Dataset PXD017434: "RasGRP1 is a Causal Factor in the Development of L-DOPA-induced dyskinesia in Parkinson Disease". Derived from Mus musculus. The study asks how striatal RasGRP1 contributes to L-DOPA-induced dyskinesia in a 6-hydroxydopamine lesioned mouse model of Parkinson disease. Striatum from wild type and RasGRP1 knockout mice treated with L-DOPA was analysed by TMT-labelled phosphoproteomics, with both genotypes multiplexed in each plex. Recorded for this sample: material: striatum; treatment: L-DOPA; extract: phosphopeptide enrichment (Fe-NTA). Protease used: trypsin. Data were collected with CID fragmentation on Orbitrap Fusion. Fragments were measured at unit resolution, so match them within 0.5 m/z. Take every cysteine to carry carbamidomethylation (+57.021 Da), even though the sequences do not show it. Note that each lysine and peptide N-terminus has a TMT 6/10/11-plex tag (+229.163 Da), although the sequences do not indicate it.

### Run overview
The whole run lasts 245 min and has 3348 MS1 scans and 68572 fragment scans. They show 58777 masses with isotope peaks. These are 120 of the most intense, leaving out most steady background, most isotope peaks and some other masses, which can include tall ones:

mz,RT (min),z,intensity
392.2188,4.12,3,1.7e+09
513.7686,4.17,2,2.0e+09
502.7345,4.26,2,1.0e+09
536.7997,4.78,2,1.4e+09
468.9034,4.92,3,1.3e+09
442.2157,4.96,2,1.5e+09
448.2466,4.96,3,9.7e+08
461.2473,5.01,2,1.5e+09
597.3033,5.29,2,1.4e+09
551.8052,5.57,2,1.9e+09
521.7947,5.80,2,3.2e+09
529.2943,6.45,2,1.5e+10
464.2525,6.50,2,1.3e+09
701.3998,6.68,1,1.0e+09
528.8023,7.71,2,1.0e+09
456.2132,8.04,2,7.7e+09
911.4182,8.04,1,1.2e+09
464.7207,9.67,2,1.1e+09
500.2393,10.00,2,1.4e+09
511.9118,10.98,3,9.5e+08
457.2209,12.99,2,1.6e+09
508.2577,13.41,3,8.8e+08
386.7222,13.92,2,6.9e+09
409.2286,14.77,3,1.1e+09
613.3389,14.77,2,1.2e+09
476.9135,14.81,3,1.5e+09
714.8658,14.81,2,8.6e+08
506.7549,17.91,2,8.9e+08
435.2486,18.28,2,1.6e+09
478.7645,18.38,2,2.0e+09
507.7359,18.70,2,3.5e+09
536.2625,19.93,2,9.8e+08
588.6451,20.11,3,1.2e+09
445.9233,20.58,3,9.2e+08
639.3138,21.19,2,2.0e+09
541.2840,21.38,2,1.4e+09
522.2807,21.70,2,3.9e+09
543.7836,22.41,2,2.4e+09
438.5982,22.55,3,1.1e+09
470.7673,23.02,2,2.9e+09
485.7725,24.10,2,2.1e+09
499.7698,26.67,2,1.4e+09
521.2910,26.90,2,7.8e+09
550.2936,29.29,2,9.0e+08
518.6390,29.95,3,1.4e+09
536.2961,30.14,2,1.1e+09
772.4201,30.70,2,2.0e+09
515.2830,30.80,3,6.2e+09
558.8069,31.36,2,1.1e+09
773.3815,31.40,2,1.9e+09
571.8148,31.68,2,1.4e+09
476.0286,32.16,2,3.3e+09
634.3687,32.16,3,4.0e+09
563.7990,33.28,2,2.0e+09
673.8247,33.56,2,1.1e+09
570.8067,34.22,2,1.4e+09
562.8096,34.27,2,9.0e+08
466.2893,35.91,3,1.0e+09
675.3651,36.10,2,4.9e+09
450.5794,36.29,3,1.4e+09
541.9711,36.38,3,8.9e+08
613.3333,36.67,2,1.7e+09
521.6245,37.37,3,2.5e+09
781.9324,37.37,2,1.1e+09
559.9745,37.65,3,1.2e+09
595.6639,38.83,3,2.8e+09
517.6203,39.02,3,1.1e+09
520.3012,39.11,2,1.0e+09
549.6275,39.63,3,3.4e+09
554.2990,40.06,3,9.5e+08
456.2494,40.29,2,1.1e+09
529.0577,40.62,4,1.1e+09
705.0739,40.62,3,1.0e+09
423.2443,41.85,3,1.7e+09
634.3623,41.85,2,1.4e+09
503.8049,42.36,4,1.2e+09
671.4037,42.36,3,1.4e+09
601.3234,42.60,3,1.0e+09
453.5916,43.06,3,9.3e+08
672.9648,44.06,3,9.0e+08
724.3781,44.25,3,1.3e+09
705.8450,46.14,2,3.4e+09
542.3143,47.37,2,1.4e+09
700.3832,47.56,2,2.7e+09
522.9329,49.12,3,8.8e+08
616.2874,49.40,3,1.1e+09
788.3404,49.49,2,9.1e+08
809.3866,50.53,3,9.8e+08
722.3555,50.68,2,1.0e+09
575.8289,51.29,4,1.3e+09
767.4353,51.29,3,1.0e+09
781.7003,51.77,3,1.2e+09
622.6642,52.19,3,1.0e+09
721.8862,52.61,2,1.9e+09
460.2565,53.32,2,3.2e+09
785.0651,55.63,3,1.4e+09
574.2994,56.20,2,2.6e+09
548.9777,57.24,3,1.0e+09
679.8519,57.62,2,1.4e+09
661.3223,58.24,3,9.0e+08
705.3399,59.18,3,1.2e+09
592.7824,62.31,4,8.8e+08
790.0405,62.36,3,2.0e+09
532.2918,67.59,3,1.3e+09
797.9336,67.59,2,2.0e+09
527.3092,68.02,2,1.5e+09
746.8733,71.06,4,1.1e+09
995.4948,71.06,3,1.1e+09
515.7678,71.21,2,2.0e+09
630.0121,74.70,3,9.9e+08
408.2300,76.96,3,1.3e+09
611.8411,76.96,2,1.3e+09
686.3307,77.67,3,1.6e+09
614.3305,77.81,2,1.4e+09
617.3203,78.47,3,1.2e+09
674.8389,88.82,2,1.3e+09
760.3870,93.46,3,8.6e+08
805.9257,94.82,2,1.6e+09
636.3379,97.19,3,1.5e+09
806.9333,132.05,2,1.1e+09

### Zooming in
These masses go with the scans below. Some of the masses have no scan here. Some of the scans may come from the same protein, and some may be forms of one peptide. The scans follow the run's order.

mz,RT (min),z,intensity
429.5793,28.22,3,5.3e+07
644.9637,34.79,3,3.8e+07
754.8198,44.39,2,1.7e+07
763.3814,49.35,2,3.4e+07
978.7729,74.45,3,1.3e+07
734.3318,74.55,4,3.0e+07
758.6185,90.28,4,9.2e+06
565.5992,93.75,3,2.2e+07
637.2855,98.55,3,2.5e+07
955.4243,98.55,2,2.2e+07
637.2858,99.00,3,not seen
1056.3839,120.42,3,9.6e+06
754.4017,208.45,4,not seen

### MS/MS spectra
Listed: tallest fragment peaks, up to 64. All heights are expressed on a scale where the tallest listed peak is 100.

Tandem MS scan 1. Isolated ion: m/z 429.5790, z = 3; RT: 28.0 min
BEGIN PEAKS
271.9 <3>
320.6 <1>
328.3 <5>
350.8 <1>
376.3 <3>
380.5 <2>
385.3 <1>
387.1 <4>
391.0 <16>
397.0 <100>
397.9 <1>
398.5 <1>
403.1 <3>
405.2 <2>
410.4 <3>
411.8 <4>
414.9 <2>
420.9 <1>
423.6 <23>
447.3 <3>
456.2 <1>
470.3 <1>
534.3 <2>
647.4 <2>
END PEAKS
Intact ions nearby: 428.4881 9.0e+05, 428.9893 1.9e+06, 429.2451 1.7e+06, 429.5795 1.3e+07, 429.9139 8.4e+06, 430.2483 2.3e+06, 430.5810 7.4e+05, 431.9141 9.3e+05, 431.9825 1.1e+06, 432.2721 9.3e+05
ID: RSS(ph)LSAK
Match probability: 0.55
Other contenders: RS(ph)SLSAK (confidence 0.40)
Fragment matches for the leading candidate:
BEGIN PEAKS
271.9 <3> <b3-H3PO4++>
320.6 <1> <unassigned>
328.3 <5> <b4-H3PO4++>
350.8 <1> <unassigned>
376.3 <3> <y1>
380.5 <2> <unassigned>
385.3 <1> <unassigned>
387.1 <4> <unassigned>
391.0 <16> <unassigned>
397.0 <100> <prec-H3PO4+++>
397.9 <1> <unassigned>
398.5 <1> <unassigned>
403.1 <3> <unassigned>
405.2 <2> <unassigned>
410.4 <3> <unassigned>
411.8 <4> <b5-H2O++>
414.9 <2> <unassigned>
420.9 <1> <unassigned>
423.6 <23> <prec-H2O+++>
447.3 <3> <y2>
456.2 <1> <unassigned>
470.3 <1> <unassigned>
534.3 <2> <y3>
647.4 <2> <unassigned>
END PEAKS

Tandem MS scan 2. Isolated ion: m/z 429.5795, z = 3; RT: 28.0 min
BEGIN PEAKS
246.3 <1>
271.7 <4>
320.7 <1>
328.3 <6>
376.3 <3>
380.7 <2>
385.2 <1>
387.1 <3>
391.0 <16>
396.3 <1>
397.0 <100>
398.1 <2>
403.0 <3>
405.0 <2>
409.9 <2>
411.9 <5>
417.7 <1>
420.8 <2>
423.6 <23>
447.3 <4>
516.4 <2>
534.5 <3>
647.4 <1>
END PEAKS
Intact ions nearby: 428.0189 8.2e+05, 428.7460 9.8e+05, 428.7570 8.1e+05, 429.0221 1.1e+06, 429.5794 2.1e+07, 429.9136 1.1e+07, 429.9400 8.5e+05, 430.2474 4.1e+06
ID: RSS(ph)LSAK
Match probability: 0.50
Other contenders: RS(ph)SLSAK (confidence 0.45)
Fragment matches for the leading candidate:
BEGIN PEAKS
246.3 <1> <unassigned>
271.7 <4> <b3-H3PO4++>
320.7 <1> <unassigned>
328.3 <6> <b4-H3PO4++>
376.3 <3> <y1>
380.7 <2> <unassigned>
385.2 <1> <unassigned>
387.1 <3> <unassigned>
391.0 <16> <unassigned>
396.3 <1> <unassigned>
397.0 <100> <prec-H3PO4+++>
398.1 <2> <unassigned>
403.0 <3> <unassigned>
405.0 <2> <unassigned>
409.9 <2> <unassigned>
411.9 <5> <b5-H2O++>
417.7 <1> <unassigned>
420.8 <2> <unassigned>
423.6 <23> <prec-H2O+++>
447.3 <4> <y2>
516.4 <2> <unassigned>
534.5 <3> <y3>
647.4 <1> <unassigned>
END PEAKS

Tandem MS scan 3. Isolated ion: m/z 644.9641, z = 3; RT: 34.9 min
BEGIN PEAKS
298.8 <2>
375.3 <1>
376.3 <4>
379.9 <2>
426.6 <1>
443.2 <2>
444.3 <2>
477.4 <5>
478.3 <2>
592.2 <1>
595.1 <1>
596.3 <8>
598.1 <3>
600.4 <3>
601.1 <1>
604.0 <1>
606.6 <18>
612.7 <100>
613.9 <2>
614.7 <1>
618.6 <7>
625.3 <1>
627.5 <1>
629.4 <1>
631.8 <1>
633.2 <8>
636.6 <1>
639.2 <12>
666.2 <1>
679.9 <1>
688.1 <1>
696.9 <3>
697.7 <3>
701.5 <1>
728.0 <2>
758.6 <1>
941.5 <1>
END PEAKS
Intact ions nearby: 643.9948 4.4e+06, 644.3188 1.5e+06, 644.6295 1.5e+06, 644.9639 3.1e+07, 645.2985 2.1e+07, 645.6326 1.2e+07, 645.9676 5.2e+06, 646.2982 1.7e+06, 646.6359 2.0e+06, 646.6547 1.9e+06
ID: S(ph)GSGEMTSEGSHTK
Match probability: 0.50
Other contenders: SGS(ph)GEMTSEGSHTK (confidence 0.45)
Fragment matches for the leading candidate:
BEGIN PEAKS
298.8 <2> <unassigned>
375.3 <1> <unassigned>
376.3 <4> <y1>
379.9 <2> <y5++>
426.6 <1> <unassigned>
443.2 <2> <unassigned>
444.3 <2> <y6++>
477.4 <5> <y2>
478.3 <2> <y2 isotope>
592.2 <1> <unassigned>
595.1 <1> <unassigned>
596.3 <8> <y3-H2O>
598.1 <3> <b4>
600.4 <3> <unassigned>
601.1 <1> <unassigned>
604.0 <1> <unassigned>
606.6 <18> <unassigned>
612.7 <100> <prec-H3PO4+++>
613.9 <2> <unassigned>
614.7 <1> <unassigned>
618.6 <7> <unassigned>
625.3 <1> <unassigned>
627.5 <1> <unassigned>
629.4 <1> <unassigned>
631.8 <1> <unassigned>
633.2 <8> <unassigned>
636.6 <1> <unassigned>
639.2 <12> <prec-H2O+++>
666.2 <1> <unassigned>
679.9 <1> <unassigned>
688.1 <1> <unassigned>
696.9 <3> <y11++>
697.7 <3> <unassigned>
701.5 <1> <unassigned>
728.0 <2> <unassigned>
758.6 <1> <unassigned>
941.5 <1> <unassigned>
END PEAKS

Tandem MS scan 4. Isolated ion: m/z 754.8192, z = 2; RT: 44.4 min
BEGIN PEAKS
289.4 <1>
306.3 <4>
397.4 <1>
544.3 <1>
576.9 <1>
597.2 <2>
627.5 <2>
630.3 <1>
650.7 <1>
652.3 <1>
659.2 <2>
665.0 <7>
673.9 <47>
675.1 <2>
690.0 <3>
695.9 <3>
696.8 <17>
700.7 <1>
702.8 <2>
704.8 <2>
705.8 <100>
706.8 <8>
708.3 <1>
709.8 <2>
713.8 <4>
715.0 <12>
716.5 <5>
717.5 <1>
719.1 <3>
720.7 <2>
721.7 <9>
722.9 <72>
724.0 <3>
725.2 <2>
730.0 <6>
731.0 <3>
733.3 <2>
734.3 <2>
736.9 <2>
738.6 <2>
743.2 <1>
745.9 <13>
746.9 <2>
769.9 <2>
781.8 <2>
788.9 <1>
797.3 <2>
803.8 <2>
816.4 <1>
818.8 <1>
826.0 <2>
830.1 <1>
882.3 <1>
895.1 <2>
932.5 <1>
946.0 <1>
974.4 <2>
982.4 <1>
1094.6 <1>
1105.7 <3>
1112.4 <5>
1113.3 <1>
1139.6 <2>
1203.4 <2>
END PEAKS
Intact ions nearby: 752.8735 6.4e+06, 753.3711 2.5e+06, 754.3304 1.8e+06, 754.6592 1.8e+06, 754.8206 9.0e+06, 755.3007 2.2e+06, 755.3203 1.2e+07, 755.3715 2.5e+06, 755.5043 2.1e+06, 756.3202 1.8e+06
ID: S(ph)TETGM(ox)AAEMR
Match probability: 0.90
Other contenders: ST(ph)ETGM(ox)AAEMR (confidence 0.05)
Fragment matches for the leading candidate:
BEGIN PEAKS
289.4 <1> <unassigned>
306.3 <4> <y2>
397.4 <1> <unassigned>
544.3 <1> <unassigned>
576.9 <1> <unassigned>
597.2 <2> <unassigned>
627.5 <2> <unassigned>
630.3 <1> <b4-H3PO4>
650.7 <1> <unassigned>
652.3 <1> <unassigned>
659.2 <2> <unassigned>
665.0 <7> <unassigned>
673.9 <47> <unassigned>
675.1 <2> <unassigned>
690.0 <3> <unassigned>
695.9 <3> <unassigned>
696.8 <17> <unassigned>
700.7 <1> <unassigned>
702.8 <2> <unassigned>
704.8 <2> <unassigned>
705.8 <100> <prec-H3PO4++>
706.8 <8> <unassigned>
708.3 <1> <unassigned>
709.8 <2> <unassigned>
713.8 <4> <unassigned>
715.0 <12> <unassigned>
716.5 <5> <unassigned>
717.5 <1> <unassigned>
719.1 <3> <unassigned>
720.7 <2> <unassigned>
721.7 <9> <unassigned>
722.9 <72> <unassigned>
724.0 <3> <unassigned>
725.2 <2> <unassigned>
730.0 <6> <unassigned>
731.0 <3> <unassigned>
733.3 <2> <unassigned>
734.3 <2> <unassigned>
736.9 <2> <unassigned>
738.6 <2> <unassigned>
743.2 <1> <unassigned>
745.9 <13> <prec-H2O++>
746.9 <2> <unassigned>
769.9 <2> <unassigned>
781.8 <2> <unassigned>
788.9 <1> <unassigned>
797.3 <2> <unassigned>
803.8 <2> <unassigned>
816.4 <1> <unassigned>
818.8 <1> <unassigned>
826.0 <2> <unassigned>
830.1 <1> <unassigned>
882.3 <1> <unassigned>
895.1 <2> <unassigned>
932.5 <1> <unassigned>
946.0 <1> <unassigned>
974.4 <2> <unassigned>
982.4 <1> <unassigned>
1094.6 <1> <unassigned>
1105.7 <3> <unassigned>
1112.4 <5> <y10>
1113.3 <1> <y10 isotope>
1139.6 <2> <unassigned>
1203.4 <2> <b9>
END PEAKS

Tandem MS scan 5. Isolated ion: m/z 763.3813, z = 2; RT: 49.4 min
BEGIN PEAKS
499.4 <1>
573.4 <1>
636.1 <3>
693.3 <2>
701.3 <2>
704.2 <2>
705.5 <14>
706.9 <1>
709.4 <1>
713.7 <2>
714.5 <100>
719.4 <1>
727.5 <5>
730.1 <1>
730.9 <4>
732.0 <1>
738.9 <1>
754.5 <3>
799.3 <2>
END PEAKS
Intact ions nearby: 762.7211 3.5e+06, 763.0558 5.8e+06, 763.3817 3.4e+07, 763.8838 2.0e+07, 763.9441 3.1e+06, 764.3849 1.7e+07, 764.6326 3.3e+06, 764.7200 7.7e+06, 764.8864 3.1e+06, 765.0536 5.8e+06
ID: SIS(ph)SDGRPLER
Match probability: 0.30
Other contenders: S(ph)ISSDGRPLER (confidence 0.20); SISS(ph)DGRPLER (confidence 0.10)
Fragment matches for the leading candidate:
BEGIN PEAKS
499.4 <1> <b3-H3PO4>
573.4 <1> <unassigned>
636.1 <3> <unassigned>
693.3 <2> <unassigned>
701.3 <2> <b5-H3PO4>
704.2 <2> <unassigned>
705.5 <14> <unassigned>
706.9 <1> <unassigned>
709.4 <1> <unassigned>
713.7 <2> <unassigned>
714.5 <100> <prec-H3PO4++>
719.4 <1> <unassigned>
727.5 <5> <y6>
730.1 <1> <unassigned>
730.9 <4> <unassigned>
732.0 <1> <unassigned>
738.9 <1> <unassigned>
754.5 <3> <prec-H2O++>
799.3 <2> <unassigned>
END PEAKS

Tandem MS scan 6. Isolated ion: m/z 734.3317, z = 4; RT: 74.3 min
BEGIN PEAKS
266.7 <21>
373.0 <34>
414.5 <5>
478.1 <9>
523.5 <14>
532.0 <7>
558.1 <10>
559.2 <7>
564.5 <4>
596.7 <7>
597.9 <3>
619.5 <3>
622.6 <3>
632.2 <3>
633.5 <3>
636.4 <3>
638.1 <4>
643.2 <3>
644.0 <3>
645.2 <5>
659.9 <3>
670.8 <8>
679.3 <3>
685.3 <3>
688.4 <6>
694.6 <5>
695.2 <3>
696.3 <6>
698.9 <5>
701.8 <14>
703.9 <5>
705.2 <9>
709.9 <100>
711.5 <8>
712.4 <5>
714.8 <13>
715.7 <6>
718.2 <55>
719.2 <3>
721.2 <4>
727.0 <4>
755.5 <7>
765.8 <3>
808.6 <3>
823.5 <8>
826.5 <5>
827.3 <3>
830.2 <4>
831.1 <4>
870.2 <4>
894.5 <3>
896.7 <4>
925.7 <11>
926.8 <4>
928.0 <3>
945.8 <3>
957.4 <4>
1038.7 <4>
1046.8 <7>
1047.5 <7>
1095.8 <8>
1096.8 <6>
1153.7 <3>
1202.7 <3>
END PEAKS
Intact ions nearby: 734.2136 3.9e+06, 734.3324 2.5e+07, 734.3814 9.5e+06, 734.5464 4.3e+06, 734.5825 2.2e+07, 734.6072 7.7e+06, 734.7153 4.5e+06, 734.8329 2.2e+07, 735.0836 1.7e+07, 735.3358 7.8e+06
ID: AIPEDAVHEDS(ph)GDEDGEDPDKR
Match probability: 0.99
Fragment matches:
BEGIN PEAKS
266.7 <21> <y2++>
373.0 <34> <y4++>
414.5 <5> <b2>
478.1 <9> <unassigned>
523.5 <14> <y7++>
532.0 <7> <unassigned>
558.1 <10> <unassigned>
559.2 <7> <unassigned>
564.5 <4> <unassigned>
596.7 <7> <unassigned>
597.9 <3> <unassigned>
619.5 <3> <unassigned>
622.6 <3> <unassigned>
632.2 <3> <unassigned>
633.5 <3> <unassigned>
636.4 <3> <unassigned>
638.1 <4> <unassigned>
643.2 <3> <unassigned>
644.0 <3> <unassigned>
645.2 <5> <unassigned>
659.9 <3> <unassigned>
670.8 <8> <unassigned>
679.3 <3> <unassigned>
685.3 <3> <unassigned>
688.4 <6> <b11-H3PO4++>
694.6 <5> <unassigned>
695.2 <3> <unassigned>
696.3 <6> <unassigned>
698.9 <5> <unassigned>
701.8 <14> <unassigned>
703.9 <5> <unassigned>
705.2 <9> <unassigned>
709.9 <100> <prec-H3PO4++++>
711.5 <8> <unassigned>
712.4 <5> <unassigned>
714.8 <13> <unassigned>
715.7 <6> <unassigned>
718.2 <55> <unassigned>
719.2 <3> <unassigned>
721.2 <4> <unassigned>
727.0 <4> <unassigned>
755.5 <7> <b5>
765.8 <3> <unassigned>
808.6 <3> <unassigned>
823.5 <8> <unassigned>
826.5 <5> <b6>
827.3 <3> <b6 isotope>
830.2 <4> <unassigned>
831.1 <4> <unassigned>
870.2 <4> <unassigned>
894.5 <3> <unassigned>
896.7 <4> <b15-H3PO4++>
925.7 <11> <b7>
926.8 <4> <b7 isotope>
928.0 <3> <unassigned>
945.8 <3> <unassigned>
957.4 <4> <unassigned>
1038.7 <4> <b17++>
1046.8 <7> <unassigned>
1047.5 <7> <unassigned>
1095.8 <8> <b19-H3PO4++ or b18++>
1096.8 <6> <unassigned>
1153.7 <3> <unassigned>
1202.7 <3> <unassigned>
END PEAKS

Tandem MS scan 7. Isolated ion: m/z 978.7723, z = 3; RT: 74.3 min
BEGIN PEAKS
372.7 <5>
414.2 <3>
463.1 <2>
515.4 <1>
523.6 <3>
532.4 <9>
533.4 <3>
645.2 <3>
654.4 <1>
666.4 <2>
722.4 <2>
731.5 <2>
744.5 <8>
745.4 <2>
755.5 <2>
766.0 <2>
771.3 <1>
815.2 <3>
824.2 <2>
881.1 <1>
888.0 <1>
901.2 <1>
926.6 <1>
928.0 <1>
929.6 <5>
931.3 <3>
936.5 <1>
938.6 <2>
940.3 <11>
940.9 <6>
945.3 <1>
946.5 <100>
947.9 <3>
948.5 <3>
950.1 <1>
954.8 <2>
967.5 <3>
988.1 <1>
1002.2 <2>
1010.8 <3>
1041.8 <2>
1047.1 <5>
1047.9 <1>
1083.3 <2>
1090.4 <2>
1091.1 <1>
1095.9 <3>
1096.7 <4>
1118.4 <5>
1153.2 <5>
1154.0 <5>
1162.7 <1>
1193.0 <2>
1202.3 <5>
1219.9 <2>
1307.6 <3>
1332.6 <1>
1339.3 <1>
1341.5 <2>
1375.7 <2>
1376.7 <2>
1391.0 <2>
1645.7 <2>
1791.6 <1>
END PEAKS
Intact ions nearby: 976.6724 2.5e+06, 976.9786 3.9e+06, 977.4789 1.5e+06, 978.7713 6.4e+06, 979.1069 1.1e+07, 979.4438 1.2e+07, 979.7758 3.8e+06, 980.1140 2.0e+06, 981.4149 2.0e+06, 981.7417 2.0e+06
Same neutral mass as scan 6, at another charge and at about the same time. The peaks in common include scan 6's b2, b5, y4++ and y7++.
ID: AIPEDAVHEDS(ph)GDEDGEDPDKR
Match probability: 0.99
Fragment matches:
BEGIN PEAKS
372.7 <5> <y4++>
414.2 <3> <b2>
463.1 <2> <unassigned>
515.4 <1> <unassigned>
523.6 <3> <y7++>
532.4 <9> <y2>
533.4 <3> <y2 isotope>
645.2 <3> <unassigned>
654.4 <1> <unassigned>
666.4 <2> <unassigned>
722.4 <2> <unassigned>
731.5 <2> <y11++>
744.5 <8> <y4>
745.4 <2> <y4 isotope>
755.5 <2> <b5>
766.0 <2> <unassigned>
771.3 <1> <unassigned>
815.2 <3> <unassigned>
824.2 <2> <unassigned>
881.1 <1> <unassigned>
888.0 <1> <unassigned>
901.2 <1> <unassigned>
926.6 <1> <unassigned>
928.0 <1> <unassigned>
929.6 <5> <unassigned>
931.3 <3> <unassigned>
936.5 <1> <unassigned>
938.6 <2> <unassigned>
940.3 <11> <unassigned>
940.9 <6> <unassigned>
945.3 <1> <unassigned>
946.5 <100> <prec-H3PO4+++>
947.9 <3> <unassigned>
948.5 <3> <unassigned>
950.1 <1> <unassigned>
954.8 <2> <unassigned>
967.5 <3> <unassigned>
988.1 <1> <unassigned>
1002.2 <2> <unassigned>
1010.8 <3> <unassigned>
1041.8 <2> <unassigned>
1047.1 <5> <b18-H3PO4++>
1047.9 <1> <unassigned>
1083.3 <2> <unassigned>
1090.4 <2> <unassigned>
1091.1 <1> <unassigned>
1095.9 <3> <unassigned>
1096.7 <4> <unassigned>
1118.4 <5> <unassigned>
1153.2 <5> <b20-H3PO4++>
1154.0 <5> <unassigned>
1162.7 <1> <unassigned>
1193.0 <2> <unassigned>
1202.3 <5> <b20++>
1219.9 <2> <unassigned>
1307.6 <3> <unassigned>
1332.6 <1> <unassigned>
1339.3 <1> <unassigned>
1341.5 <2> <unassigned>
1375.7 <2> <b11-H3PO4>
1376.7 <2> <b11-H3PO4 isotope>
1391.0 <2> <unassigned>
1645.7 <2> <unassigned>
1791.6 <1> <unassigned>
END PEAKS

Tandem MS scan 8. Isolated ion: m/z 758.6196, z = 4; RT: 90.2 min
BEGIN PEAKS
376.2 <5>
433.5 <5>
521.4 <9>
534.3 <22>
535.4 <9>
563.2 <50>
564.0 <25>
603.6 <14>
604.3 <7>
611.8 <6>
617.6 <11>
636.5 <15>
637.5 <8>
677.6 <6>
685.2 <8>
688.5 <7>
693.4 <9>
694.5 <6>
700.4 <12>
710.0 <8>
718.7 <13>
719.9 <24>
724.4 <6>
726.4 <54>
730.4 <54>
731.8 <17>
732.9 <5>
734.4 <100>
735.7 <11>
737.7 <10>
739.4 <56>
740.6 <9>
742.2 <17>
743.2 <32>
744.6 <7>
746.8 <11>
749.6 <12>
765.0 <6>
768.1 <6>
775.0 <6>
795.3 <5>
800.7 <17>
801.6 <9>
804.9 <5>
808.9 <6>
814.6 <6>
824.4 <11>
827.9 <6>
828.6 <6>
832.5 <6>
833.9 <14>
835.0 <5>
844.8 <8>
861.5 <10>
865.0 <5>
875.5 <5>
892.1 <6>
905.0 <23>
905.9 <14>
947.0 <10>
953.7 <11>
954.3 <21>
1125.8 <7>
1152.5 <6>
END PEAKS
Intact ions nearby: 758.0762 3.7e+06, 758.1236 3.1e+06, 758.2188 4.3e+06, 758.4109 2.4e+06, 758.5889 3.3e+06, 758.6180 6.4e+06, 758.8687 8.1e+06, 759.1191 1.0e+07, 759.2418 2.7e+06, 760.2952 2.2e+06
ID: DGSTRLS(ph)LDDDGNHNPPSNPVTGK
Match probability: 0.40
Other contenders: DGS(ph)TRLSLDDDGNHNPPSNPVTGK (confidence 0.30); DGST(ph)RLSLDDDGNHNPPSNPVTGK (confidence 0.20)
Fragment matches for the leading candidate:
BEGIN PEAKS
376.2 <5> <y1>
433.5 <5> <y2>
521.4 <9> <b8-H3PO4++>
534.3 <22> <y3>
535.4 <9> <y3 isotope>
563.2 <50> <y9++>
564.0 <25> <unassigned>
603.6 <14> <unassigned>
604.3 <7> <unassigned>
611.8 <6> <unassigned>
617.6 <11> <unassigned>
636.5 <15> <b10-H3PO4++ or b15+++>
637.5 <8> <unassigned>
677.6 <6> <unassigned>
685.2 <8> <unassigned>
688.5 <7> <unassigned>
693.4 <9> <unassigned>
694.5 <6> <unassigned>
700.4 <12> <unassigned>
710.0 <8> <unassigned>
718.7 <13> <unassigned>
719.9 <24> <unassigned>
724.4 <6> <unassigned>
726.4 <54> <unassigned>
730.4 <54> <y5>
731.8 <17> <unassigned>
732.9 <5> <unassigned>
734.4 <100> <prec-H3PO4++++>
735.7 <11> <unassigned>
737.7 <10> <unassigned>
739.4 <56> <unassigned>
740.6 <9> <unassigned>
742.2 <17> <unassigned>
743.2 <32> <b11++>
744.6 <7> <unassigned>
746.8 <11> <unassigned>
749.6 <12> <unassigned>
765.0 <6> <unassigned>
768.1 <6> <unassigned>
775.0 <6> <unassigned>
795.3 <5> <unassigned>
800.7 <17> <unassigned>
801.6 <9> <unassigned>
804.9 <5> <unassigned>
808.9 <6> <unassigned>
814.6 <6> <unassigned>
824.4 <11> <unassigned>
827.9 <6> <unassigned>
828.6 <6> <b13++>
832.5 <6> <unassigned>
833.9 <14> <unassigned>
835.0 <5> <unassigned>
844.8 <8> <unassigned>
861.5 <10> <unassigned>
865.0 <5> <unassigned>
875.5 <5> <unassigned>
892.1 <6> <unassigned>
905.0 <23> <b15-H3PO4++>
905.9 <14> <unassigned>
947.0 <10> <y16++>
953.7 <11> <unassigned>
954.3 <21> <b15++>
1125.8 <7> <y9>
1152.5 <6> <unassigned>
END PEAKS

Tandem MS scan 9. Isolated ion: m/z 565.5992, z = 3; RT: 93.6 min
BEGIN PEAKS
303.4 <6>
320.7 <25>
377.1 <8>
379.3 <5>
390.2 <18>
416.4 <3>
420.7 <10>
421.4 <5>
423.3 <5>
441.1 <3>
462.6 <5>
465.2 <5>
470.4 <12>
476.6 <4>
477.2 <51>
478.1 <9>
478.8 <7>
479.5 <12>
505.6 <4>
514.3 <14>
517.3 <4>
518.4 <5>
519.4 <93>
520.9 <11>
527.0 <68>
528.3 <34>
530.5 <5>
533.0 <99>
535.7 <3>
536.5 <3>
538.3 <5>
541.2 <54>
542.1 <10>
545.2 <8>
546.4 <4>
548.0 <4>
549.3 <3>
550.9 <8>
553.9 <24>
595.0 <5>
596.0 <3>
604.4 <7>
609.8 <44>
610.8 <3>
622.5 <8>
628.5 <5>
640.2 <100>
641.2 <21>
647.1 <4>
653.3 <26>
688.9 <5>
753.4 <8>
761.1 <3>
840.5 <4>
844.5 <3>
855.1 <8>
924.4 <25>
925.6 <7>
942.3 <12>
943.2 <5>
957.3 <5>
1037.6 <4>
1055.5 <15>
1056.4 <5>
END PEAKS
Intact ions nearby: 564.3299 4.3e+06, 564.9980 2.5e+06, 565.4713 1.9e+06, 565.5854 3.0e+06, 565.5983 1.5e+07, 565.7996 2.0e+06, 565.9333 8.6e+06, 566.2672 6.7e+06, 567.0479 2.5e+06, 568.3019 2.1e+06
ID: TLS(ph)DESIYSSQR
Match probability: 0.75
Other contenders: T(ph)LSDESIYSSQR (confidence 0.20)
Fragment matches for the leading candidate:
BEGIN PEAKS
303.4 <6> <unassigned>
320.7 <25> <y5++>
377.1 <8> <y6++>
379.3 <5> <unassigned>
390.2 <18> <y3>
416.4 <3> <a2>
420.7 <10> <y7++>
421.4 <5> <unassigned>
423.3 <5> <unassigned>
441.1 <3> <unassigned>
462.6 <5> <unassigned>
465.2 <5> <unassigned>
470.4 <12> <unassigned>
476.6 <4> <unassigned>
477.2 <51> <y4>
478.1 <9> <y4 isotope>
478.8 <7> <unassigned>
479.5 <12> <b7-H3PO4++>
505.6 <4> <unassigned>
514.3 <14> <unassigned>
517.3 <4> <unassigned>
518.4 <5> <unassigned>
519.4 <93> <b7-H2O++>
520.9 <11> <unassigned>
527.0 <68> <unassigned>
528.3 <34> <unassigned>
530.5 <5> <unassigned>
533.0 <99> <prec-H3PO4+++>
535.7 <3> <unassigned>
536.5 <3> <unassigned>
538.3 <5> <unassigned>
541.2 <54> <unassigned>
542.1 <10> <unassigned>
545.2 <8> <unassigned>
546.4 <4> <unassigned>
548.0 <4> <unassigned>
549.3 <3> <unassigned>
550.9 <8> <unassigned>
553.9 <24> <unassigned>
595.0 <5> <unassigned>
596.0 <3> <unassigned>
604.4 <7> <b9-H3PO4++>
609.8 <44> <b8++>
610.8 <3> <unassigned>
622.5 <8> <unassigned>
628.5 <5> <unassigned>
640.2 <100> <y5>
641.2 <21> <y5 isotope>
647.1 <4> <unassigned>
653.3 <26> <b9++>
688.9 <5> <unassigned>
753.4 <8> <y6>
761.1 <3> <unassigned>
840.5 <4> <y7>
844.5 <3> <b6-H3PO4>
855.1 <8> <unassigned>
924.4 <25> <b6-H2O>
925.6 <7> <unassigned>
942.3 <12> <b6>
943.2 <5> <b6 isotope>
957.3 <5> <unassigned>
1037.6 <4> <unassigned>
1055.5 <15> <b7>
1056.4 <5> <b7 isotope>
END PEAKS

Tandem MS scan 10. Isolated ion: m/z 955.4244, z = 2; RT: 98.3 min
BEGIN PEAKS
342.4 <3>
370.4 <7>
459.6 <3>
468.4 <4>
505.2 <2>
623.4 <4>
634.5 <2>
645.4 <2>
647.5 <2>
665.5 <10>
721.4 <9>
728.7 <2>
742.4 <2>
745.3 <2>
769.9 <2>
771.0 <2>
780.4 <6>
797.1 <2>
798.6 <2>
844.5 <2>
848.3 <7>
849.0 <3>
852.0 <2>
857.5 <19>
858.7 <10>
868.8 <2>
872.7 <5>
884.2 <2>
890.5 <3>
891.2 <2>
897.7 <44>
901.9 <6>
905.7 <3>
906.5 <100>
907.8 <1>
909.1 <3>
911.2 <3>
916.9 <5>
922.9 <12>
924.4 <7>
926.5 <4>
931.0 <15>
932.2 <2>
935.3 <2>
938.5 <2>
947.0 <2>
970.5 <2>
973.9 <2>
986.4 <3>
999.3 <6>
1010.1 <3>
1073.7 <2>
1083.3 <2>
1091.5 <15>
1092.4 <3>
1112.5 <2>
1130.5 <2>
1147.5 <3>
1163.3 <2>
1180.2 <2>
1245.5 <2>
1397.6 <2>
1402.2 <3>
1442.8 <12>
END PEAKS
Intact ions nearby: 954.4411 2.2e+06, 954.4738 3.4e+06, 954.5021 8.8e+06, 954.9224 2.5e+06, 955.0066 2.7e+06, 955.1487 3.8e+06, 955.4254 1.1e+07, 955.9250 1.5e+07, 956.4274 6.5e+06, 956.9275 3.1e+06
ID: S(ph)APSS(ph)PTLDCEK
Match probability: 0.45
Other contenders: SAPS(ph)S(ph)PTLDCEK (confidence 0.30); S(ph)APS(ph)SPTLDCEK (confidence 0.15)
Fragment matches for the leading candidate:
BEGIN PEAKS
342.4 <3> <unassigned>
370.4 <7> <b2-H3PO4>
459.6 <3> <unassigned>
468.4 <4> <b2>
505.2 <2> <unassigned>
623.4 <4> <unassigned>
634.5 <2> <unassigned>
645.4 <2> <unassigned>
647.5 <2> <unassigned>
665.5 <10> <y3>
721.4 <9> <b5-H3PO4>
728.7 <2> <unassigned>
742.4 <2> <unassigned>
745.3 <2> <unassigned>
769.9 <2> <unassigned>
771.0 <2> <unassigned>
780.4 <6> <y4>
797.1 <2> <unassigned>
798.6 <2> <unassigned>
844.5 <2> <unassigned>
848.3 <7> <unassigned>
849.0 <3> <unassigned>
852.0 <2> <unassigned>
857.5 <19> <unassigned>
858.7 <10> <unassigned>
868.8 <2> <unassigned>
872.7 <5> <unassigned>
884.2 <2> <unassigned>
890.5 <3> <unassigned>
891.2 <2> <unassigned>
897.7 <44> <unassigned>
901.9 <6> <unassigned>
905.7 <3> <unassigned>
906.5 <100> <prec-H3PO4++>
907.8 <1> <unassigned>
909.1 <3> <unassigned>
911.2 <3> <unassigned>
916.9 <5> <unassigned>
922.9 <12> <unassigned>
924.4 <7> <unassigned>
926.5 <4> <unassigned>
931.0 <15> <unassigned>
932.2 <2> <unassigned>
935.3 <2> <unassigned>
938.5 <2> <unassigned>
947.0 <2> <unassigned>
970.5 <2> <unassigned>
973.9 <2> <unassigned>
986.4 <3> <unassigned>
999.3 <6> <unassigned>
1010.1 <3> <unassigned>
1073.7 <2> <unassigned>
1083.3 <2> <unassigned>
1091.5 <15> <y7>
1092.4 <3> <y7 isotope>
1112.5 <2> <unassigned>
1130.5 <2> <b8>
1147.5 <3> <b9-H3PO4>
1163.3 <2> <unassigned>
1180.2 <2> <unassigned>
1245.5 <2> <unassigned>
1397.6 <2> <unassigned>
1402.2 <3> <unassigned>
1442.8 <12> <y10>
END PEAKS

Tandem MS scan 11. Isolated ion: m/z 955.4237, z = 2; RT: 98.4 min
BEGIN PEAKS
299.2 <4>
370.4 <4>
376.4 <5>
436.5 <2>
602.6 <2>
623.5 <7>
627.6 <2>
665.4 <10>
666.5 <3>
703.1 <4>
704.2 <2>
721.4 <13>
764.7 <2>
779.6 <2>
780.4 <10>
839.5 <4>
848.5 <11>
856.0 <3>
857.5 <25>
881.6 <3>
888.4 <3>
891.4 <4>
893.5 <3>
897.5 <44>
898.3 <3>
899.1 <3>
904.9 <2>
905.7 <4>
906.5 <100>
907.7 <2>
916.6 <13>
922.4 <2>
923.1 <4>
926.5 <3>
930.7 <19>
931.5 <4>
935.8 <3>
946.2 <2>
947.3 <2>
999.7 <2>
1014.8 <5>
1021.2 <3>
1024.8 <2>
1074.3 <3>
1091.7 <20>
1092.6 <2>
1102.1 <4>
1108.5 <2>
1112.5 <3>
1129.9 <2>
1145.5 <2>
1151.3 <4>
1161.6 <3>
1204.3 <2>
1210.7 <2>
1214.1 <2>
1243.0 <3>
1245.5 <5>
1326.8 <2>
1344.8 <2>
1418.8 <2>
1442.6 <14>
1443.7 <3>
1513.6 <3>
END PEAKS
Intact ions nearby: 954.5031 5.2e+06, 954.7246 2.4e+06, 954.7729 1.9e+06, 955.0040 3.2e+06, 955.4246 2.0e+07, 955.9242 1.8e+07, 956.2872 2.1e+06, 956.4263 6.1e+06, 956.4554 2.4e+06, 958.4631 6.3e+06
ID: S(ph)APSS(ph)PTLDCEK
Match probability: 0.70
Other contenders: S(ph)APS(ph)SPTLDCEK (confidence 0.20); SAPS(ph)S(ph)PTLDCEK (confidence 0.10)
Fragment matches for the leading candidate:
BEGIN PEAKS
299.2 <4> <unassigned>
370.4 <4> <b2-H3PO4>
376.4 <5> <y1>
436.5 <2> <unassigned>
602.6 <2> <unassigned>
623.5 <7> <unassigned>
627.6 <2> <unassigned>
665.4 <10> <y3>
666.5 <3> <y3 isotope>
703.1 <4> <unassigned>
704.2 <2> <unassigned>
721.4 <13> <b5-H3PO4>
764.7 <2> <unassigned>
779.6 <2> <unassigned>
780.4 <10> <y4>
839.5 <4> <unassigned>
848.5 <11> <unassigned>
856.0 <3> <unassigned>
857.5 <25> <unassigned>
881.6 <3> <unassigned>
888.4 <3> <a6>
891.4 <4> <unassigned>
893.5 <3> <y5>
897.5 <44> <unassigned>
898.3 <3> <unassigned>
899.1 <3> <unassigned>
904.9 <2> <unassigned>
905.7 <4> <unassigned>
906.5 <100> <prec-H3PO4++>
907.7 <2> <unassigned>
916.6 <13> <b6>
922.4 <2> <unassigned>
923.1 <4> <unassigned>
926.5 <3> <unassigned>
930.7 <19> <unassigned>
931.5 <4> <unassigned>
935.8 <3> <unassigned>
946.2 <2> <unassigned>
947.3 <2> <unassigned>
999.7 <2> <unassigned>
1014.8 <5> <unassigned>
1021.2 <3> <unassigned>
1024.8 <2> <unassigned>
1074.3 <3> <unassigned>
1091.7 <20> <y7>
1092.6 <2> <y7 isotope>
1102.1 <4> <unassigned>
1108.5 <2> <unassigned>
1112.5 <3> <b8-H2O>
1129.9 <2> <unassigned>
1145.5 <2> <unassigned>
1151.3 <4> <unassigned>
1161.6 <3> <unassigned>
1204.3 <2> <unassigned>
1210.7 <2> <unassigned>
1214.1 <2> <unassigned>
1243.0 <3> <unassigned>
1245.5 <5> <b9>
1326.8 <2> <unassigned>
1344.8 <2> <y10-H3PO4>
1418.8 <2> <unassigned>
1442.6 <14> <y10>
1443.7 <3> <y10 isotope>
1513.6 <3> <unassigned>
END PEAKS

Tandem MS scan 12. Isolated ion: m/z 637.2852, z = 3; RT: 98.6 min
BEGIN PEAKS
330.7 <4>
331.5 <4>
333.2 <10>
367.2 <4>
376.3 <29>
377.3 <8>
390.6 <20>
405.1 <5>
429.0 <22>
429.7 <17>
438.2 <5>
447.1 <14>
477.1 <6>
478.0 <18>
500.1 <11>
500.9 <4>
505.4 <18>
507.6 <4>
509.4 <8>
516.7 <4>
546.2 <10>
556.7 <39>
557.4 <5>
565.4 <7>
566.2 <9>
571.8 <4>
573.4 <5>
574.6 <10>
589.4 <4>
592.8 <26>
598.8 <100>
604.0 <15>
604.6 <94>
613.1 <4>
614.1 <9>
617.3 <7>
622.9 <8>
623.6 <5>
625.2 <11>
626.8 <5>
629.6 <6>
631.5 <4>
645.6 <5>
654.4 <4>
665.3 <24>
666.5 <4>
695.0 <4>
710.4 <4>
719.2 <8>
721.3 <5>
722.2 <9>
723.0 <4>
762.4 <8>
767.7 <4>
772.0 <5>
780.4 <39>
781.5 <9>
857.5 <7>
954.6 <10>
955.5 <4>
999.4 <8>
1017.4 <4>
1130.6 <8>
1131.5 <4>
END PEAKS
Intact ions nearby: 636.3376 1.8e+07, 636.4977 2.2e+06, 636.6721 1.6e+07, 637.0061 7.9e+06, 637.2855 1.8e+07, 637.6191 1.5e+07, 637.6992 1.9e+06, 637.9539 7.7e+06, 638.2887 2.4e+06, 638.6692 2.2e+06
ID: SAPS(ph)S(ph)PTLDCEK
Match probability: 0.60
Other contenders: S(ph)APSS(ph)PTLDCEK (confidence 0.35)
Fragment matches for the leading candidate:
BEGIN PEAKS
330.7 <4> <unassigned>
331.5 <4> <unassigned>
333.2 <10> <y3++>
367.2 <4> <unassigned>
376.3 <29> <y1>
377.3 <8> <y1 isotope>
390.6 <20> <unassigned>
405.1 <5> <unassigned>
429.0 <22> <unassigned>
429.7 <17> <unassigned>
438.2 <5> <unassigned>
447.1 <14> <unassigned>
477.1 <6> <unassigned>
478.0 <18> <unassigned>
500.1 <11> <unassigned>
500.9 <4> <unassigned>
505.4 <18> <y2>
507.6 <4> <unassigned>
509.4 <8> <b7++>
516.7 <4> <unassigned>
546.2 <10> <y7++>
556.7 <39> <b8-H2O++>
557.4 <5> <unassigned>
565.4 <7> <unassigned>
566.2 <9> <b8++>
571.8 <4> <unassigned>
573.4 <5> <unassigned>
574.6 <10> <b9-H3PO4++>
589.4 <4> <unassigned>
592.8 <26> <unassigned>
598.8 <100> <unassigned>
604.0 <15> <unassigned>
604.6 <94> <prec-H3PO4+++>
613.1 <4> <unassigned>
614.1 <9> <unassigned>
617.3 <7> <unassigned>
622.9 <8> <unassigned>
623.6 <5> <unassigned>
625.2 <11> <unassigned>
626.8 <5> <unassigned>
629.6 <6> <unassigned>
631.5 <4> <unassigned>
645.6 <5> <unassigned>
654.4 <4> <b10-H3PO4++>
665.3 <24> <y3>
666.5 <4> <y3 isotope>
695.0 <4> <unassigned>
710.4 <4> <unassigned>
719.2 <8> <b11-H3PO4++>
721.3 <5> <b5-H3PO4>
722.2 <9> <unassigned>
723.0 <4> <unassigned>
762.4 <8> <unassigned>
767.7 <4> <unassigned>
772.0 <5> <unassigned>
780.4 <39> <y4>
781.5 <9> <y4 isotope>
857.5 <7> <unassigned>
954.6 <10> <unassigned>
955.5 <4> <unassigned>
999.4 <8> <b7-H2O>
1017.4 <4> <b7>
1130.6 <8> <b8>
1131.5 <4> <b8 isotope>
END PEAKS

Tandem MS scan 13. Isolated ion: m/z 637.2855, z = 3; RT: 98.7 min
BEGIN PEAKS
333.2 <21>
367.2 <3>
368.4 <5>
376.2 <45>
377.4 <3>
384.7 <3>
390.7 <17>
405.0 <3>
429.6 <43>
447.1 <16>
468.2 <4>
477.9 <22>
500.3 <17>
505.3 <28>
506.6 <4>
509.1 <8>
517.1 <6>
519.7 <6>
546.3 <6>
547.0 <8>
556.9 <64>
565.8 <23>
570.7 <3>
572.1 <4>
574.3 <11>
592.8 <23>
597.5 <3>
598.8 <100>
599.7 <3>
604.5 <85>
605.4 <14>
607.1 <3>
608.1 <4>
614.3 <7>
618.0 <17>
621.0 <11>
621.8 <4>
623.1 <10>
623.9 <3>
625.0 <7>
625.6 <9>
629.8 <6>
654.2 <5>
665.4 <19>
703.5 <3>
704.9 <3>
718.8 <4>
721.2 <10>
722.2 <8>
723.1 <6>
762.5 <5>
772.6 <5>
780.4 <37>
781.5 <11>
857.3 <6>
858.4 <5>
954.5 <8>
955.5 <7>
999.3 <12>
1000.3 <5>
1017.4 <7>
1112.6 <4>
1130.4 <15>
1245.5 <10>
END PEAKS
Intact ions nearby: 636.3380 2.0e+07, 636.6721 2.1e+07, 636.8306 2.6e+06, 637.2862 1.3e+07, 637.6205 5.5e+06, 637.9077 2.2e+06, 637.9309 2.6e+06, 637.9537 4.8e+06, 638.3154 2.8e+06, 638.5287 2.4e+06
ID: S(ph)APSS(ph)PTLDCEK
Match probability: 0.50
Other contenders: SAPS(ph)S(ph)PTLDCEK (confidence 0.45)
Fragment matches for the leading candidate:
BEGIN PEAKS
333.2 <21> <y3++>
367.2 <3> <unassigned>
368.4 <5> <unassigned>
376.2 <45> <y1>
377.4 <3> <y1 isotope>
384.7 <3> <unassigned>
390.7 <17> <y4++>
405.0 <3> <unassigned>
429.6 <43> <unassigned>
447.1 <16> <y5++>
468.2 <4> <b2>
477.9 <22> <unassigned>
500.3 <17> <b7-H2O++>
505.3 <28> <y2>
506.6 <4> <unassigned>
509.1 <8> <unassigned>
517.1 <6> <unassigned>
519.7 <6> <unassigned>
546.3 <6> <y7++>
547.0 <8> <unassigned>
556.9 <64> <b8-H2O++>
565.8 <23> <b8++>
570.7 <3> <unassigned>
572.1 <4> <unassigned>
574.3 <11> <b9-H3PO4++>
592.8 <23> <unassigned>
597.5 <3> <unassigned>
598.8 <100> <unassigned>
599.7 <3> <unassigned>
604.5 <85> <prec-H3PO4+++>
605.4 <14> <unassigned>
607.1 <3> <unassigned>
608.1 <4> <unassigned>
614.3 <7> <b9-H2O++>
618.0 <17> <unassigned>
621.0 <11> <y8-H2O++>
621.8 <4> <unassigned>
623.1 <10> <b9++>
623.9 <3> <unassigned>
625.0 <7> <unassigned>
625.6 <9> <unassigned>
629.8 <6> <y8++>
654.2 <5> <b10-H3PO4++>
665.4 <19> <y3>
703.5 <3> <unassigned>
704.9 <3> <unassigned>
718.8 <4> <b11-H3PO4++>
721.2 <10> <b5-H3PO4>
722.2 <8> <unassigned>
723.1 <6> <unassigned>
762.5 <5> <unassigned>
772.6 <5> <unassigned>
780.4 <37> <y4>
781.5 <11> <y4 isotope>
857.3 <6> <unassigned>
858.4 <5> <unassigned>
954.5 <8> <unassigned>
955.5 <7> <unassigned>
999.3 <12> <b7-H2O>
1000.3 <5> <b7-H2O isotope>
1017.4 <7> <b7>
1112.6 <4> <unassigned>
1130.4 <15> <b8>
1245.5 <10> <b9>
END PEAKS

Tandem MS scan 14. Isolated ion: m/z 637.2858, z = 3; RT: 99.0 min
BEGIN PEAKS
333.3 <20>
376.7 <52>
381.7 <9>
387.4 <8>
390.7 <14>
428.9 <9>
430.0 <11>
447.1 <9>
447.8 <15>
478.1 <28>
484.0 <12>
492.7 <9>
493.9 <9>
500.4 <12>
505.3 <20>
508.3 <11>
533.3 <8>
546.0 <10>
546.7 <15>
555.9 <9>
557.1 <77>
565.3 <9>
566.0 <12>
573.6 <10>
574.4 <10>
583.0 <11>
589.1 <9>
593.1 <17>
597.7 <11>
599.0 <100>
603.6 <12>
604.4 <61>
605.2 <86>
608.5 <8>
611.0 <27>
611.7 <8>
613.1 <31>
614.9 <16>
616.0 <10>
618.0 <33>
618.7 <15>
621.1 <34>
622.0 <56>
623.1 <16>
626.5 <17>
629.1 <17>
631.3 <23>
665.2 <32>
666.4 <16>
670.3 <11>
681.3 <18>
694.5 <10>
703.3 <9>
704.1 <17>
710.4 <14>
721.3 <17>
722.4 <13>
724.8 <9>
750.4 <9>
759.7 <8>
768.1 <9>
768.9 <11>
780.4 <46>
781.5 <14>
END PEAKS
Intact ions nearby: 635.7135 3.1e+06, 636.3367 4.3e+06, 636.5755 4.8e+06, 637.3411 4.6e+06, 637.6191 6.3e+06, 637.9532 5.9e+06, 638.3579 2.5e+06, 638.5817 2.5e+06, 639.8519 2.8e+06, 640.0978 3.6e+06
ID: SAPS(ph)S(ph)PTLDCEK
Match probability: 0.40
Other contenders: S(ph)APSS(ph)PTLDCEK (confidence 0.40); S(ph)APS(ph)SPTLDCEK (confidence 0.10); SAPSS(ph)PT(ph)LDCEK (confidence 0.10)
Fragment matches for the leading candidate:
BEGIN PEAKS
333.3 <20> <unassigned>
376.7 <52> <unassigned>
381.7 <9> <unassigned>
387.4 <8> <unassigned>
390.7 <14> <unassigned>
428.9 <9> <unassigned>
430.0 <11> <unassigned>
447.1 <9> <unassigned>
447.8 <15> <unassigned>
478.1 <28> <unassigned>
484.0 <12> <unassigned>
492.7 <9> <unassigned>
493.9 <9> <unassigned>
500.4 <12> <unassigned>
505.3 <20> <y2>
508.3 <11> <unassigned>
533.3 <8> <unassigned>
546.0 <10> <unassigned>
546.7 <15> <unassigned>
555.9 <9> <unassigned>
557.1 <77> <unassigned>
565.3 <9> <unassigned>
566.0 <12> <b8++>
573.6 <10> <unassigned>
574.4 <10> <unassigned>
583.0 <11> <unassigned>
589.1 <9> <unassigned>
593.1 <17> <unassigned>
597.7 <11> <unassigned>
599.0 <100> <unassigned>
603.6 <12> <unassigned>
604.4 <61> <unassigned>
605.2 <86> <unassigned>
608.5 <8> <unassigned>
611.0 <27> <unassigned>
611.7 <8> <unassigned>
613.1 <31> <unassigned>
614.9 <16> <unassigned>
616.0 <10> <unassigned>
618.0 <33> <unassigned>
618.7 <15> <unassigned>
621.1 <34> <unassigned>
622.0 <56> <unassigned>
623.1 <16> <unassigned>
626.5 <17> <unassigned>
629.1 <17> <unassigned>
631.3 <23> <unassigned>
665.2 <32> <y3>
666.4 <16> <y3 isotope>
670.3 <11> <unassigned>
681.3 <18> <unassigned>
694.5 <10> <unassigned>
703.3 <9> <b10++>
704.1 <17> <unassigned>
710.4 <14> <unassigned>
721.3 <17> <b5-H3PO4>
722.4 <13> <unassigned>
724.8 <9> <unassigned>
750.4 <9> <unassigned>
759.7 <8> <unassigned>
768.1 <9> <unassigned>
768.9 <11> <unassigned>
780.4 <46> <y4>
781.5 <14> <y4 isotope>
END PEAKS

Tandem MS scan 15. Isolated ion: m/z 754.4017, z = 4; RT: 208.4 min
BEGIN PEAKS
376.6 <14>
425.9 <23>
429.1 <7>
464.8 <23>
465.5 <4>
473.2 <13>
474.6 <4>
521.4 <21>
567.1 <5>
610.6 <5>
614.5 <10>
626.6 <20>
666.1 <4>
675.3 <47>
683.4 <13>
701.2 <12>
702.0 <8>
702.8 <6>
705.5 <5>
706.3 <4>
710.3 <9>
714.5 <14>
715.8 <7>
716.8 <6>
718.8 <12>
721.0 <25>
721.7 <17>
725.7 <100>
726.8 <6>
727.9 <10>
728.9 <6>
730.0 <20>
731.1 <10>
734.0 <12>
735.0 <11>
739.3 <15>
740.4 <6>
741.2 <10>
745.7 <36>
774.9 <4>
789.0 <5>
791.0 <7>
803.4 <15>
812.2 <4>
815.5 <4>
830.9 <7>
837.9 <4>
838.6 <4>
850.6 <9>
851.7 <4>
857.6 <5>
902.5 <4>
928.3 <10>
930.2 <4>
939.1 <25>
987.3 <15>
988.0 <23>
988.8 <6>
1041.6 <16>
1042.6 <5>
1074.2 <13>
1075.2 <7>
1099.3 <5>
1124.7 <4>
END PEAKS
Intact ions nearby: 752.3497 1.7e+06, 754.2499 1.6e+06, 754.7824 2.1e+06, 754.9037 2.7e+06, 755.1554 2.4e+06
ID: ASLLDQALPNDVLFSSTYPS(ph)LPK
Match probability: 0.70
Other contenders: ASLLDQALPNDVLFSS(ph)TYPSLPK (confidence 0.05); ASLLDQALPNDVLFS(ph)STYPSLPK (confidence 0.05)
Fragment matches for the leading candidate:
BEGIN PEAKS
376.6 <14> <unassigned>
425.9 <23> <y5++>
429.1 <7> <unassigned>
464.8 <23> <unassigned>
465.5 <4> <unassigned>
473.2 <13> <y2>
474.6 <4> <unassigned>
521.4 <21> <unassigned>
567.1 <5> <unassigned>
610.6 <5> <unassigned>
614.5 <10> <b4>
626.6 <20> <unassigned>
666.1 <4> <unassigned>
675.3 <47> <b11-H2O++>
683.4 <13> <unassigned>
701.2 <12> <unassigned>
702.0 <8> <unassigned>
702.8 <6> <unassigned>
705.5 <5> <unassigned>
706.3 <4> <unassigned>
710.3 <9> <unassigned>
714.5 <14> <unassigned>
715.8 <7> <unassigned>
716.8 <6> <unassigned>
718.8 <12> <unassigned>
721.0 <25> <unassigned>
721.7 <17> <unassigned>
725.7 <100> <unassigned>
726.8 <6> <unassigned>
727.9 <10> <unassigned>
728.9 <6> <unassigned>
730.0 <20> <prec-H3PO4++++>
731.1 <10> <unassigned>
734.0 <12> <b12++>
735.0 <11> <unassigned>
739.3 <15> <unassigned>
740.4 <6> <unassigned>
741.2 <10> <unassigned>
745.7 <36> <unassigned>
774.9 <4> <y11++>
789.0 <5> <unassigned>
791.0 <7> <unassigned>
803.4 <15> <unassigned>
812.2 <4> <unassigned>
815.5 <4> <unassigned>
830.9 <7> <unassigned>
837.9 <4> <unassigned>
838.6 <4> <unassigned>
850.6 <9> <y5>
851.7 <4> <y5 isotope>
857.6 <5> <b6>
902.5 <4> <unassigned>
928.3 <10> <b7>
930.2 <4> <unassigned>
939.1 <25> <y14++>
987.3 <15> <unassigned>
988.0 <23> <y15++>
988.8 <6> <unassigned>
1041.6 <16> <b8>
1042.6 <5> <b8 isotope>
1074.2 <13> <b18-H2O++>
1075.2 <7> <unassigned>
1099.3 <5> <unassigned>
1124.7 <4> <unassigned>
END PEAKS

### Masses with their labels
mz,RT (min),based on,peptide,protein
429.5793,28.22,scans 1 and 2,RSS(ph)LSAK (site uncertain),Rims1
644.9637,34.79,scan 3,S(ph)GSGEMTSEGSHTK (site uncertain),Bltp3b
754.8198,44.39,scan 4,S(ph)TETGM(ox)AAEMR (site uncertain),Rims1
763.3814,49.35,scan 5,SIS(ph)SDGRPLER (only a guess),"Sipa1l1, if the peptide is right"
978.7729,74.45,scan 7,AIPEDAVHEDS(ph)GDEDGEDPDKR,Hdac2
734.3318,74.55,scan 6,AIPEDAVHEDS(ph)GDEDGEDPDKR,Hdac2
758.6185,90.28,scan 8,DGSTRLS(ph)LDDDGNHNPPSNPVTGK (site uncertain),Bltp3b
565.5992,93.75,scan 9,TLS(ph)DESIYSSQR (site uncertain),Sipa1l1
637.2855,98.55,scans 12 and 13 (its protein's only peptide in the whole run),SAPS(ph)S(ph)PTLDCEK (site uncertain),Ndel1 (rests on one peptide)
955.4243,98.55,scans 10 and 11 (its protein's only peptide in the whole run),S(ph)APSS(ph)PTLDCEK (site uncertain),Ndel1 (rests on one peptide)
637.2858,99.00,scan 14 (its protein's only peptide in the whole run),SAPS(ph)S(ph)PTLDCEK (site uncertain),Ndel1 (rests on one peptide)
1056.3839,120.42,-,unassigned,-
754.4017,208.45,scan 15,ASLLDQALPNDVLFSSTYPS(ph)LPK (uncertain),"Sipa1l1, if the peptide is right"

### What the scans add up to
- Scans 1, 2 and 4: 2 peptides of Regulating synaptic membrane exocytosis protein 1 (Rims1, Q99NE5). These scans cover residues 1202-1208 and 1240-1250 of its 1463 residues.
- Scans 3 and 8: 2 peptides of Bridge-like lipid transfer protein family member 3B (Bltp3b, A2RSJ4). These scans cover residues 986-999 and 1014-1037 of its 1457 residues.